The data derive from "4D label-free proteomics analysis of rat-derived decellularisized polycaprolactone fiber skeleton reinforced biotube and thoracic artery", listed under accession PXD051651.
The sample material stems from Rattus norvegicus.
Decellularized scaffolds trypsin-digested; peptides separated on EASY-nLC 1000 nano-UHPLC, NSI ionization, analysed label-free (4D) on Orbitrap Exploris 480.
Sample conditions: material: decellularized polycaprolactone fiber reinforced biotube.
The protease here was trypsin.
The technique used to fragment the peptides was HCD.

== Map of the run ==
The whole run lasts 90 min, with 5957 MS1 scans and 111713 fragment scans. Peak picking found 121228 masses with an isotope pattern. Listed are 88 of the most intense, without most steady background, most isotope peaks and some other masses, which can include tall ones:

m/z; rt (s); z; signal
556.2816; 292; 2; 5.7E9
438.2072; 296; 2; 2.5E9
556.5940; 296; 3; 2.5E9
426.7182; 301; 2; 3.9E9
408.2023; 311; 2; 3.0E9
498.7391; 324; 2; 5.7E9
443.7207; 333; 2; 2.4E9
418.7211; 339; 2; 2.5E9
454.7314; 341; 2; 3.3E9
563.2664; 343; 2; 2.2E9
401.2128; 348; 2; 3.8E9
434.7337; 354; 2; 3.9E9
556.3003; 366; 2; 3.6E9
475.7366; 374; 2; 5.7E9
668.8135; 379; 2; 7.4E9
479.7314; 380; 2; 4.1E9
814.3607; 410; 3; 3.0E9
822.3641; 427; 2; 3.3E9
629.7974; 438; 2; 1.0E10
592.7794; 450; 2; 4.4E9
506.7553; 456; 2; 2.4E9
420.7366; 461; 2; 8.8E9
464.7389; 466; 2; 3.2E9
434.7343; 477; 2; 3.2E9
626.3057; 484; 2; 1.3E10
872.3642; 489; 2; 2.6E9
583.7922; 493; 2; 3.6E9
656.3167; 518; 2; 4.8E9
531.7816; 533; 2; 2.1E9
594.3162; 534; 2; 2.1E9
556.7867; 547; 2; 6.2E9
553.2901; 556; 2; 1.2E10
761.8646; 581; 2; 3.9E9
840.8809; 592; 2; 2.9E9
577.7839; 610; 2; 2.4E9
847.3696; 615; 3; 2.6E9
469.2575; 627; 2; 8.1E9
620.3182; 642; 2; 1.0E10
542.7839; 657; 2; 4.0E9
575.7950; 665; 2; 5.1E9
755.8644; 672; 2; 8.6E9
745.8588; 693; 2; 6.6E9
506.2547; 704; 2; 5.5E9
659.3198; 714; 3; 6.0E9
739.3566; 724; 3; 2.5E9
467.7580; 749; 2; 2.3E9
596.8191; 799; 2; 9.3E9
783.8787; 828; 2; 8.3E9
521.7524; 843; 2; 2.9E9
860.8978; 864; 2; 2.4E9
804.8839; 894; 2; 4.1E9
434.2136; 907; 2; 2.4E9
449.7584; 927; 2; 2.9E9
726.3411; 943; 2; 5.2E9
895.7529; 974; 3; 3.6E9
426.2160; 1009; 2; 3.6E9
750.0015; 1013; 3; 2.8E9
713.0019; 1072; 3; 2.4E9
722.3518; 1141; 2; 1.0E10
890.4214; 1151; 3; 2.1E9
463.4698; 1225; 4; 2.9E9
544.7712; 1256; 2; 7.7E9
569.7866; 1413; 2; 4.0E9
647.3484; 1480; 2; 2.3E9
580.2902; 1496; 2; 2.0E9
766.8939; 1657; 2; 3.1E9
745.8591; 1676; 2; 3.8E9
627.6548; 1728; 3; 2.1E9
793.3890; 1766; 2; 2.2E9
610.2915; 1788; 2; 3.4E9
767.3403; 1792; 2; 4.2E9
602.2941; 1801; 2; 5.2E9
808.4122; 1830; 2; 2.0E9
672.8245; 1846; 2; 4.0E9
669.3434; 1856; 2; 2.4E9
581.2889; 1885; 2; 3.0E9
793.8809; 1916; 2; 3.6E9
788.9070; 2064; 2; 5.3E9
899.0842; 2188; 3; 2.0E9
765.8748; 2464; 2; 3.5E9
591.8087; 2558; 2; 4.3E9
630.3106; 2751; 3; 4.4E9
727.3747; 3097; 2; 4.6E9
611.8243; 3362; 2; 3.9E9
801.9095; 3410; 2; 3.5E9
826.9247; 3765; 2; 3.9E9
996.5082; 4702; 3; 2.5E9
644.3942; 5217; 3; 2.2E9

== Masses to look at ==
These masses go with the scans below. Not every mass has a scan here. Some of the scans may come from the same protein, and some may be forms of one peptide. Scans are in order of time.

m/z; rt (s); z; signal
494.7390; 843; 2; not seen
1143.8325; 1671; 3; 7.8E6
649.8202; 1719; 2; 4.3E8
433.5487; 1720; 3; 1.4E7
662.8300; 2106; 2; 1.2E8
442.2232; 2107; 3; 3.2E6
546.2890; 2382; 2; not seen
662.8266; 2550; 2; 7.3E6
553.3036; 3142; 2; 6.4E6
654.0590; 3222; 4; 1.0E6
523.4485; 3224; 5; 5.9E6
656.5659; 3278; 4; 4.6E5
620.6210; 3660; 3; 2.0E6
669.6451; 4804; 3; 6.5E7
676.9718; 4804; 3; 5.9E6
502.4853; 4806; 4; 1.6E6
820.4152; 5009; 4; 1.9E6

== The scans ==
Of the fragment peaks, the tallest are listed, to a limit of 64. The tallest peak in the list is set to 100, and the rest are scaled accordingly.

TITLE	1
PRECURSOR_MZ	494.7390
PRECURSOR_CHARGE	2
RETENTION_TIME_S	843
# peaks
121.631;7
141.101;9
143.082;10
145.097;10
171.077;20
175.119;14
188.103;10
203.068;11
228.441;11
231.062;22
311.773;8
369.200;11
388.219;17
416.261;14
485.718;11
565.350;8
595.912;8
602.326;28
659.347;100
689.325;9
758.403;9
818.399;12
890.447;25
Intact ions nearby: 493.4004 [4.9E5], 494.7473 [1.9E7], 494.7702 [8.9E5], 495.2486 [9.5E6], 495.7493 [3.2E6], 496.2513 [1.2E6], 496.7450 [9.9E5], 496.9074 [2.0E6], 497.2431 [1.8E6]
Marked peaks: 175.119 (y(1) +R) | 416.261 (y(4) +ALG) | 602.326 (y(6) +GE) | 659.347 (y(7) +G) | 231.062 (b(2) +DD) | 203.068 (a(2))
Assignment: DDVGGEALGR 99%
From: Hemoglobin subunit beta-1 (Hbb, P02091) (or a close relative)

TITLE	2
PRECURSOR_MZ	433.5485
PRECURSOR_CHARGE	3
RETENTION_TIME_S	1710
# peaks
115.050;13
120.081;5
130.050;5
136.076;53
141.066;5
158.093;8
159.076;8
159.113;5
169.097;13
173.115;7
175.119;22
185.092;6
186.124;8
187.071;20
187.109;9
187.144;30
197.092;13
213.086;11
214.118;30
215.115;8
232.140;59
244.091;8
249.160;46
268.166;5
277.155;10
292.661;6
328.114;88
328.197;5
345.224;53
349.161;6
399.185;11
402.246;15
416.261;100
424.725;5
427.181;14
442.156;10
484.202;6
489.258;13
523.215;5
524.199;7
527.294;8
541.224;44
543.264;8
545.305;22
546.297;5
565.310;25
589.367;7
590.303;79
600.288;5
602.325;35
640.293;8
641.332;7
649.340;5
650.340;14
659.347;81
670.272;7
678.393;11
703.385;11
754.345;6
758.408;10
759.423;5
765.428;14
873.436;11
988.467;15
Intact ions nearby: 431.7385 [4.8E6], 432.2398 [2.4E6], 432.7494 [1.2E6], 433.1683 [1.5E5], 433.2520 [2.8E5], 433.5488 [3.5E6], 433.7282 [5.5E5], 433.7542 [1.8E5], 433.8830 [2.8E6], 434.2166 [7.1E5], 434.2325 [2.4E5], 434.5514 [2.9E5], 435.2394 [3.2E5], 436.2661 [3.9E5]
Compared with scan 1, this peptide measures about 310.16 Da heavier. The peaks in common include scan 1's y(1), y(4), y(6) and y(7). Shifted by that mass: that scan's b(2) to 541.224 (b(5) here).
Marked peaks: 175.119 (y(1) +R) | 232.140 (y(2) +G) | 345.224 (y(3) +L) | 173.115 (y(3)(2+)) | 416.261 (y(4) +A) | 545.305 (y(5) +E) | 602.325 (y(6) +G) | 659.347 (y(7) +G) | 758.408 (y(8) +V) | 873.436 (y(9) +D) | 988.467 (y(10) +D) | 543.264 (y(11)(2+) +P) | 600.288 (y(12)(2+) +N) | 214.118 (b(2) +VN) | 541.224 (b(5) +PDD) | 640.293 (b(6) +V) | 158.093 (y(1)-NH3) | 215.115 (y(2)-NH3) | 328.197 (y(3)-NH3) | 527.294 (y(5)-H2O) | 292.661 (y(6)-H2O(2+)) | 641.332 (y(7)-H2O) | 197.092 (b(2)-NH3) | 523.215 (b(5)-H2O) | 524.199 (b(5)-NH3) | 186.124 (a(2)) | 115.050 (int(GG)) | 159.076 (int(GE-CO)) | 185.092 (int(PD-CO)) | 187.071 (int(GE)) | 213.086 (int(PD)) | 244.091 (int(GGE)) | 328.114 (int(PDD)) | 427.181 (int(PDDV)) | 442.156 (int(NPDD)) | 484.202 (int(PDDVG))
Assignment: VNPDDVGGEALGR 99%
From: Hemoglobin subunit beta-1 (Hbb, P02091) (or a close relative)

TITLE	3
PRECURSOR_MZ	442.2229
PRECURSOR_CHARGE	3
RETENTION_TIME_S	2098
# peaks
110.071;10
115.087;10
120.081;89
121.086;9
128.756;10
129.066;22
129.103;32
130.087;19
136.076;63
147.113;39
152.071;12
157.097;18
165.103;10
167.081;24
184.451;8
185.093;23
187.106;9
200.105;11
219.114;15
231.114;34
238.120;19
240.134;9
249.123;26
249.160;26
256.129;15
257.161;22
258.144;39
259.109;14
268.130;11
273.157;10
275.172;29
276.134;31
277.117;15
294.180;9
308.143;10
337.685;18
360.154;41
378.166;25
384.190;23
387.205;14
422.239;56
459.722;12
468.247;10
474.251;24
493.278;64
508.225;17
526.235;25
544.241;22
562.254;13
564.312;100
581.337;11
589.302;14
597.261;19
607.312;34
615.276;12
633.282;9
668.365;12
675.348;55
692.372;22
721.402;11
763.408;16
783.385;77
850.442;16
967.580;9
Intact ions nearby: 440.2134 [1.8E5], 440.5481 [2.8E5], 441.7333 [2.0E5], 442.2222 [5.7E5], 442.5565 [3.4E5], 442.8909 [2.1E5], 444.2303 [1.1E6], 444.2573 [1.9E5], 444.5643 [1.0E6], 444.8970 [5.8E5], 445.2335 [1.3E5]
Marked peaks: 147.113 (y(1) +K) | 275.172 (y(2) +Q) | 422.239 (y(3) +F) | 493.278 (y(4) +A) | 564.312 (y(5) +A) | 692.372 (y(6) +Q) | 763.408 (y(7) +A) | 850.442 (y(8) +S) | 474.251 (y(9)(2+) +P) | 277.117 (b(2) +EF) | 378.166 (b(3) +T) | 562.254 (b(5) +PS) | 633.282 (b(6) +A) | 129.103 (y(1)-H2O) | 130.087 (y(1)-NH3) | 257.161 (y(2)-H2O) | 258.144 (y(2)-NH3) | 675.348 (y(6)-NH3) | 589.302 (y(11)-H2O(2+)) | 259.109 (b(2)-H2O) | 360.154 (b(3)-H2O) | 544.241 (b(5)-H2O) | 615.276 (b(6)-H2O) | 249.123 (a(2)) | 157.097 (int(PS-CO)) | 167.081 (int(PS-H2O)) | 185.093 (int(PS)) | 200.105 (int(AQ)) | 219.114 (int(AF)) | 238.120 (int(PSA-H2O)) | 256.129 (int(PSA)) | 276.134 (int(FQ)) | 384.190 (int(PSAQ)) | 120.081 (imm F) | 121.086 (imm F isotope)
Assignment: EFTPSAQAAFQK 99%
From: a variant or close relative of Hemoglobin subunit beta-1 (Hbb, P02091)

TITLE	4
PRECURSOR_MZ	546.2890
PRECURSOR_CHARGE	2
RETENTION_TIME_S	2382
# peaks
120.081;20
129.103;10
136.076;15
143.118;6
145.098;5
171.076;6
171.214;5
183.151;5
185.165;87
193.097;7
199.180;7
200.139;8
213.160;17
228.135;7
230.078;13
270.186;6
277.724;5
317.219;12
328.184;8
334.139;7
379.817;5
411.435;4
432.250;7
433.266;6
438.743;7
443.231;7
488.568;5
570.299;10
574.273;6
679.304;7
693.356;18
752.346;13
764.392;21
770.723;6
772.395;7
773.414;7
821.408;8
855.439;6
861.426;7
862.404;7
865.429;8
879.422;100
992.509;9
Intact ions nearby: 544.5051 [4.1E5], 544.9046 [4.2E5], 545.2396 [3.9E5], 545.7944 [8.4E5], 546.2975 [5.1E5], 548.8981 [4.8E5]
Marked peaks: 317.219 (y(3) +GLK) | 432.250 (y(4) +D) | 693.356 (y(6) +FN) | 764.392 (y(7) +A) | 879.422 (y(8) +N[Deamidated]) | 992.509 (y(9) +I) | 213.160 (b(2) +VI) | 328.184 (b(3) +N[Deamidated]) | 129.103 (y(1)-H2O) | 862.404 (y(8)-NH3) | 185.165 (a(2)) | 230.078 (int(ND)) | 334.139 (int(N[Deamidated]AF)) | 120.081 (imm F)
Assignment: VIN[Deamidated]AFNDGLK 99%
From: Hemoglobin subunit beta-1 (Hbb, P02091) (or a close relative)

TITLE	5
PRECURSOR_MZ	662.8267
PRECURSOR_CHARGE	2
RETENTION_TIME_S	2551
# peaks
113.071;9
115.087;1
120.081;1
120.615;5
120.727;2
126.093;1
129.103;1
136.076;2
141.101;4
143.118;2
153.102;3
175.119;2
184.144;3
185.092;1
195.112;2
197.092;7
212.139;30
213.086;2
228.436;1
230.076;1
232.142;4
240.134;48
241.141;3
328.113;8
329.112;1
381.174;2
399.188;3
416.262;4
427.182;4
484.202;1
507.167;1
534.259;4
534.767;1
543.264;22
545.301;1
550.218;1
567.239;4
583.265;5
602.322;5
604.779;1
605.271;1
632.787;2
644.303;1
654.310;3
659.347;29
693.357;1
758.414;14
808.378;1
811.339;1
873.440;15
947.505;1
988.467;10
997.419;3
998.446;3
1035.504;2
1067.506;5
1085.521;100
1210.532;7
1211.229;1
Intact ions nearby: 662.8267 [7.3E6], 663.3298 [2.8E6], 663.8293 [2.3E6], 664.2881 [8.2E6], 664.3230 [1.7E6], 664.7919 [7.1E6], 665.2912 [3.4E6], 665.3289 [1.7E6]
Relative to scan 2, this peptide measures about 26.02 Da heavier. The peaks in common include that scan's y(4), y(5), y(6), y(7), y(8), y(9), y(10) and y(11)(2+). Moved by the same mass: scan 2's b(2) to 240.134, b(5) to 567.239.
Marked peaks: 175.119 (y(1) +R) | 232.142 (y(2) +G) | 416.262 (y(4) +AL) | 545.301 (y(5) +E) | 602.322 (y(6) +G) | 659.347 (y(7) +G) | 758.414 (y(8) +V) | 873.440 (y(9) +D) | 988.467 (y(10) +D) | 1085.521 (y(11) +P) | 543.264 (y(11)(2+)) | 126.093 (b(1) +[Delta:H(2)C(2)]-V) | 240.134 (b(2) +N) | 567.239 (b(5) +PDD) | 1067.506 (y(11)-H2O) | 534.259 (y(11)-H2O(2+)) | 550.218 (b(5)-NH3) | 212.139 (a(2)) | 654.310 (prec-NH3(2+)) | 185.092 (int(PD-CO)) | 213.086 (int(PD)) | 328.113 (int(PDD)) | 427.182 (int(PDDV)) | 484.202 (int(PDDVG))
Assignment: [Delta:H(2)C(2)]-VNPDDVGGEALGR 70% / something else 30%
From: Hemoglobin subunit beta-1 (Hbb, P02091) (or a close relative), if the peptide is right

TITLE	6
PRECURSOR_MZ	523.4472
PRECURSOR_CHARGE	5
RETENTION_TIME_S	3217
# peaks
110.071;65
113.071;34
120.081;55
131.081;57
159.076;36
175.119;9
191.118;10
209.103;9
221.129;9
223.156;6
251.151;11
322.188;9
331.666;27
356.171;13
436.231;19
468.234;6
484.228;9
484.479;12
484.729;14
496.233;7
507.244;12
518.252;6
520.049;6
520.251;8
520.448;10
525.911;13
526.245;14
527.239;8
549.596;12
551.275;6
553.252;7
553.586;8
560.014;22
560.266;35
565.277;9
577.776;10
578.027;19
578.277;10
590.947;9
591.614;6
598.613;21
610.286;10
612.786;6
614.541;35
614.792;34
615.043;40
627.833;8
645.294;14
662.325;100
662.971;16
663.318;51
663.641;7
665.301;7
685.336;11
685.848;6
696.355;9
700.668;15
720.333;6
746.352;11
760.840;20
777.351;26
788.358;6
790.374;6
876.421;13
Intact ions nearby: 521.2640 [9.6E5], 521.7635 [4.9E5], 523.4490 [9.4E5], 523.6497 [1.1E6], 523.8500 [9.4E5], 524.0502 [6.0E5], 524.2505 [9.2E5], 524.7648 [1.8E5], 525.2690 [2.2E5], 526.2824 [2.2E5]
Marked peaks: 175.119 (y(1) +R) | 322.188 (y(2) +F) | 436.231 (y(3) +N) | 565.277 (y(4) +E) | 662.325 (y(5) +P) | 331.666 (y(5)(2+)) | 777.351 (y(6) +D) | 876.421 (y(7) +V) | 507.244 (y(8)(2+) +H) | 627.833 (y(10)(2+) +KL) | 760.840 (y(12)(2+) +C[Trioxidation]D) | 553.252 (y(13)(3+) +H) | 590.947 (y(14)(3+) +L) | 662.971 (y(16)(3+) +SE) | 700.668 (y(17)(3+) +L) | 746.352 (y(18)(3+) +H) | 159.076 (b(2) +GT) | 645.294 (y(5)-NH3) | 496.233 (b(5)-H2O) | 131.081 (a(2)) | 209.103 (int(AH)) | 223.156 (int(HL-CO)) | 251.151 (int(HL)) | 356.171 (int(FAH)) | 110.071 (imm H) | 120.081 (imm F) | 553.586 (y(13)(3+) isotope)
Assignment: GTFAHLSELHC[Trioxidation]DKLHVDPENFR 90%
From: Hemoglobin subunit beta-1 (Hbb, P02091) (or a close relative)

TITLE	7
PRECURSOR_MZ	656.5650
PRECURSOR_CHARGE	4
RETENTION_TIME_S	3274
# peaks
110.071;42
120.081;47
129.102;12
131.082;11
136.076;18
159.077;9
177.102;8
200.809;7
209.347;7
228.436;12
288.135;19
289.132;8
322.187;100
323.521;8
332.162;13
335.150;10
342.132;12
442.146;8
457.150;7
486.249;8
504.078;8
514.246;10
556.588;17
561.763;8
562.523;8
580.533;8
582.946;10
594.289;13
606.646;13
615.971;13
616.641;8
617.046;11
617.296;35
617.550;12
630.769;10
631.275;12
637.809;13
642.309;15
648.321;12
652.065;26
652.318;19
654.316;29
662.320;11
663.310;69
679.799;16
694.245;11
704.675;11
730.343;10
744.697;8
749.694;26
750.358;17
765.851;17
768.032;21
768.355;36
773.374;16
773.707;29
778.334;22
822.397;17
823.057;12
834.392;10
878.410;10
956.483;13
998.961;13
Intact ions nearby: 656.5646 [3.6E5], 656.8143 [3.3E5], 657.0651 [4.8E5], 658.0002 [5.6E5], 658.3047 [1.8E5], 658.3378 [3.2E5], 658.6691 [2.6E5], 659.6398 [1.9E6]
Against scan 6, this peptide measures about 10.03 Da heavier. Shared peaks include that scan's b(2) and y(2). Moved by the same mass, divided by the ion's charge: that scan's y(12)(2+) to 765.851, y(13)(3+) to 556.588, y(14)(3+) to 594.289, y(18)(3+) to 749.694.
Marked peaks: 322.187 (y(2) +FR) | 663.310 (y(5) +PEN[Deamidated]) | 332.162 (y(5)(2+)) | 778.334 (y(6) +D) | 765.851 (y(12)(2+)) | 834.392 (y(13)(2+) +H) | 556.588 (y(13)(3+)) | 594.289 (y(14)(3+) +L) | 998.961 (y(16)(2+) +SE) | 749.694 (y(18)(3+) +HL) | 773.374 (y(19)(3+) +A) | 822.397 (y(20)(3+) +F) | 617.046 (y(20)(4+)) | 642.309 (y(21)(4+) +T) | 159.077 (b(2) +GT) | 514.246 (b(5) +FAH) | 956.483 (b(9)) | 582.946 (b(15)(3+)) | 615.971 (b(16)(3+) +V) | 654.316 (b(17)(3+) +D) | 768.032 (b(20)(3+) +PEN[Deamidated]) | 288.135 (b(3)-H2O) | 131.082 (a(2)) | 486.249 (a(5)) | 652.065 (prec-H2O(4+)) | 652.318 (prec-NH3(4+)) | 342.132 (int(DPE)) | 110.071 (imm H) | 120.081 (imm F) | 773.707 (y(19)(3+) isotope)
Assignment: GTFAHLSELHC[Carbamidomethyl]DKLHVDPEN[Deamidated]FR 98%
From: Hemoglobin subunit beta-1 (Hbb, P02091) (or a close relative)

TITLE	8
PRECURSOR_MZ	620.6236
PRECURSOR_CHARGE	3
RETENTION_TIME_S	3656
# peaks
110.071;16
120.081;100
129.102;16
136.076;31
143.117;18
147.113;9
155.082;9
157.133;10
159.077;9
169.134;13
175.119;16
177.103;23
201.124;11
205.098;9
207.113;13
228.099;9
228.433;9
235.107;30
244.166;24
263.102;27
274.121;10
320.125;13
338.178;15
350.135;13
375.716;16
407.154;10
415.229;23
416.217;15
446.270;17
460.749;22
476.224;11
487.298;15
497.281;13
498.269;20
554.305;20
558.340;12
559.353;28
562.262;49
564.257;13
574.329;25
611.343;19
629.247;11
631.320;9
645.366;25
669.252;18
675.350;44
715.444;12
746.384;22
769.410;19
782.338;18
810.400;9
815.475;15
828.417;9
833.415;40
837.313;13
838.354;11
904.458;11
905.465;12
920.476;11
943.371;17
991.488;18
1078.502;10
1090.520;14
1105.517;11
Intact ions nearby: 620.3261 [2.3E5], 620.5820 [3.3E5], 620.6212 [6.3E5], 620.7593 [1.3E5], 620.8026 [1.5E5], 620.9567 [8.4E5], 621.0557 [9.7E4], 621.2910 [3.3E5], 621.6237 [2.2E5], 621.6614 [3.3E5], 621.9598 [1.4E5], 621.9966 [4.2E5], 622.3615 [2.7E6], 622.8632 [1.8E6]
Marked peaks: 147.113 (y(1) +K) | 244.166 (y(2) +P) | 415.229 (y(4) +GN) | 562.262 (y(5) +M[Oxidation]) | 675.350 (y(6) +I) | 338.178 (y(6)(2+)) | 746.384 (y(7) +A) | 833.415 (y(8) +S) | 904.458 (y(9) +A) | 991.488 (y(10) +S) | 263.102 (b(2) +FD) | 350.135 (b(3) +S) | 669.252 (b(6) +FGD) | 782.338 (b(7) +L) | 129.102 (y(1)-H2O) | 498.269 (y(5)-CH4SO) | 235.107 (a(2)) | 159.077 (int(SA)) | 177.103 (int(FG-CO)) | 201.124 (int(LS)) | 205.098 (int(FG)) | 320.125 (int(FGD)) | 407.154 (int(DSFG)) | 120.081 (imm F) | 905.465 (y(9) isotope)
Assignment: FDSFGDLSSASAIM[Oxidation]GNPK 99%
From: Hemoglobin subunit beta-1 (Hbb, P02091) (or a close relative)

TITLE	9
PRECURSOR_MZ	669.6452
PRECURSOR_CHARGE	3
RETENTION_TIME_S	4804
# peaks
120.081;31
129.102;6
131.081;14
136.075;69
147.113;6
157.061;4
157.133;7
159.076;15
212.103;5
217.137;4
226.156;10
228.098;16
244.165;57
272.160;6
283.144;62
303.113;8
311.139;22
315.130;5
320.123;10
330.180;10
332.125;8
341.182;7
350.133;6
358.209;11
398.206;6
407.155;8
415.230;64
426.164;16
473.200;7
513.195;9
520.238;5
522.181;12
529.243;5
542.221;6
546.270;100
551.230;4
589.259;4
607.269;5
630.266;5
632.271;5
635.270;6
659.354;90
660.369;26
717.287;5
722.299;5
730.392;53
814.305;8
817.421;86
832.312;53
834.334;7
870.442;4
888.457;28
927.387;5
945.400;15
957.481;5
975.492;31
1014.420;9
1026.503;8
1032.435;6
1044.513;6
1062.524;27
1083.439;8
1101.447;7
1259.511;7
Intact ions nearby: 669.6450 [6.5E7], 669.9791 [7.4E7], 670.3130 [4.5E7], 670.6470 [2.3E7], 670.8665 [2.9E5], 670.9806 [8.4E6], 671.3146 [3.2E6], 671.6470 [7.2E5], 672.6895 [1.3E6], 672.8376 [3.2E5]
Relative to scan 8, this peptide measures about 147.06 Da heavier. The peaks in common include that scan's y(1), y(2) and y(4).
Marked peaks: 147.113 (y(1) +K) | 244.165 (y(2) +P) | 358.209 (y(3) +N) | 415.230 (y(4) +G) | 546.270 (y(5) +M) | 659.354 (y(6) +I) | 330.180 (y(6)(2+)) | 730.392 (y(7) +A) | 817.421 (y(8) +S) | 888.457 (y(9) +A) | 975.492 (y(10) +S) | 1062.524 (y(11) +S) | 311.139 (b(2) +YF) | 426.164 (b(3) +D) | 513.195 (b(4) +S) | 717.287 (b(6) +FG) | 832.312 (b(7) +D) | 945.400 (b(8) +L) | 1032.435 (b(9) +S) | 129.102 (y(1)-H2O) | 226.156 (y(2)-H2O) | 341.182 (y(3)-NH3) | 398.206 (y(4)-NH3) | 529.243 (y(5)-NH3) | 870.442 (y(9)-H2O) | 957.481 (y(10)-H2O) | 1044.513 (y(11)-H2O) | 814.305 (b(7)-H2O) | 927.387 (b(8)-H2O) | 1014.420 (b(9)-H2O) | 1101.447 (b(10)-H2O) | 1259.511 (b(12)-H2O) | 283.144 (a(2)) | 131.081 (int(SA-CO)) | 159.076 (int(SA)) | 212.103 (int(NP)) | 272.160 (int(SAI)) | 303.113 (int(MGN)) | 320.123 (int(FGD)) | 332.125 (int(FDS-H2O)) | 350.133 (int(FDS)) | 407.155 (int(DSFG)) | 120.081 (imm F) | 136.075 (imm Y)
Assignment: YFDSFGDLSSASAIMGNPK 99%
From: Hemoglobin subunit beta-1 (Hbb, P02091) (or a close relative)

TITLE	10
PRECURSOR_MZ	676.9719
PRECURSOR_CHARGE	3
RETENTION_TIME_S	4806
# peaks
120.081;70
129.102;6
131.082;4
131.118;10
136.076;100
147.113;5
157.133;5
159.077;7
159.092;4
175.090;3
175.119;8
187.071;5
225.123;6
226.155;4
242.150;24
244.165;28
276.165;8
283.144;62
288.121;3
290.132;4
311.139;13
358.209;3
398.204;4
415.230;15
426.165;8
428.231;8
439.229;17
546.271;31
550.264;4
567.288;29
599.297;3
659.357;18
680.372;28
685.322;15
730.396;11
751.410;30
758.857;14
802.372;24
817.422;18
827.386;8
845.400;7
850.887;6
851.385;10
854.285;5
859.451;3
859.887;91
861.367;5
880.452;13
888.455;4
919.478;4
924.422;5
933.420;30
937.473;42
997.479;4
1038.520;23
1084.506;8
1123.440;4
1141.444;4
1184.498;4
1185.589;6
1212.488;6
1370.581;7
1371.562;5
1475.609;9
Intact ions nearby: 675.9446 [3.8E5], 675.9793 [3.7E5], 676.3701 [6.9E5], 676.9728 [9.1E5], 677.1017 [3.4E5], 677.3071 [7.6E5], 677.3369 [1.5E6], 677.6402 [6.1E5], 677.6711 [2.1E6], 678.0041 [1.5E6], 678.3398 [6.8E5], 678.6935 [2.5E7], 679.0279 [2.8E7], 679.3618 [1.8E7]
Marked peaks: no assignments
Assignment: unknown

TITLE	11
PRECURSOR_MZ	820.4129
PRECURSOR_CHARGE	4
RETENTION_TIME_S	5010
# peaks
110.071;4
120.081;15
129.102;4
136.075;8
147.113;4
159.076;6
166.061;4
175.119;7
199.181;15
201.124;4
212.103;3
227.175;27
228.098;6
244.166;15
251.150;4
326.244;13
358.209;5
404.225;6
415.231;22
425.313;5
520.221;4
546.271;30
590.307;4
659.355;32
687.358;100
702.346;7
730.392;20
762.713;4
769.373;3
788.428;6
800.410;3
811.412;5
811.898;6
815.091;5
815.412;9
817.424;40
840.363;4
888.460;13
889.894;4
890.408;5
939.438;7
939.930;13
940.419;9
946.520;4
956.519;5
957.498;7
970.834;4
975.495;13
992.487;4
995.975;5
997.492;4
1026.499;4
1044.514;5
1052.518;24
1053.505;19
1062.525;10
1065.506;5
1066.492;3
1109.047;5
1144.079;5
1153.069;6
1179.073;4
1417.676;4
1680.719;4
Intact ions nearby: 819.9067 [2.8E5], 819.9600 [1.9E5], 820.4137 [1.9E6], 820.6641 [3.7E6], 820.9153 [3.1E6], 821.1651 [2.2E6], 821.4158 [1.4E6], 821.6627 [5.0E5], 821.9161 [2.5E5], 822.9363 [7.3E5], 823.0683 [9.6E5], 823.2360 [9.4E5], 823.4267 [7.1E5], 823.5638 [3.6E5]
Marked peaks: 147.113 (y(1) +K) | 244.166 (y(2) +P) | 358.209 (y(3) +N) | 415.231 (y(4) +G) | 546.271 (y(5) +M) | 659.355 (y(6) +I) | 730.392 (y(7) +A) | 817.424 (y(8) +S) | 888.460 (y(9) +A) | 975.495 (y(10) +S) | 1062.525 (y(11) +S) | 227.175 (b(2) +LL) | 326.244 (b(3) +V) | 425.313 (b(4) +V) | 1052.518 (b(17)(2+)) | 1109.047 (b(18)(2+) +L) | 129.102 (y(1)-H2O) | 1044.514 (y(11)-H2O) | 199.181 (a(2)) | 159.076 (int(SA)) | 201.124 (int(LS)) | 212.103 (int(NP)) | 120.081 (imm F) | 136.075 (imm Y)
Assignment: LLVVYP[Oxidation]WTQRYFDSFGDLSSASAIMGNPK 40% / LLVVYPW[Oxidation]TQRYFDSFGDLSSASAIMGNPK 25% / something else 35%
Positional isomers that this scan does not fully resolve.
From: Hemoglobin subunit beta-1 (Hbb, P02091) (or a close relative), if the peptide is right

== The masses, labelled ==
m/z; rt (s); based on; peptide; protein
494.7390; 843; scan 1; DDVGGEALGR; Hbb (or a close relative)
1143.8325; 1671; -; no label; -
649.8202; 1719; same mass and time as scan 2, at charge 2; VNPDDVGGEALGR; Hbb (or a close relative)
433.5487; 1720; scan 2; VNPDDVGGEALGR; Hbb (or a close relative)
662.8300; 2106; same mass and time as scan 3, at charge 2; EFTPSAQAAFQK; a variant or close relative of Hbb
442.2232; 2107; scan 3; EFTPSAQAAFQK; a variant or close relative of Hbb
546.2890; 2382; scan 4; VIN[Deamidated]AFNDGLK; Hbb (or a close relative)
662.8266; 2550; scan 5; [Delta:H(2)C(2)]-VNPDDVGGEALGR (uncertain); Hbb (or a close relative), if the peptide is right
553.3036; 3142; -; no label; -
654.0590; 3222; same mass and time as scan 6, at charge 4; GTFAHLSELHC[Trioxidation]DKLHVDPENFR; Hbb (or a close relative)
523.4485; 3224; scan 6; GTFAHLSELHC[Trioxidation]DKLHVDPENFR; Hbb (or a close relative)
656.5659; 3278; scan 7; GTFAHLSELHC[Carbamidomethyl]DKLHVDPEN[Deamidated]FR; Hbb (or a close relative)
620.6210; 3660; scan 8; FDSFGDLSSASAIM[Oxidation]GNPK; Hbb (or a close relative)
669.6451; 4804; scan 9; YFDSFGDLSSASAIMGNPK; Hbb (or a close relative)
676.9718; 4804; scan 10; no label; -
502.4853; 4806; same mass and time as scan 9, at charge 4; YFDSFGDLSSASAIMGNPK; Hbb (or a close relative)
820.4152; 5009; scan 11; LLVVYP[Oxidation]WTQRYFDSFGDLSSASAIMGNPK (only a guess); Hbb (or a close relative), if the peptide is right

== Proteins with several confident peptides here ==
- Scans 1, 2, 3, 4, 6, 7, 8 and 9: 7 peptides of Hemoglobin subunit beta-1 (Hbb, P02091) or of its close relatives. Scans 5 and 11 may belong here too.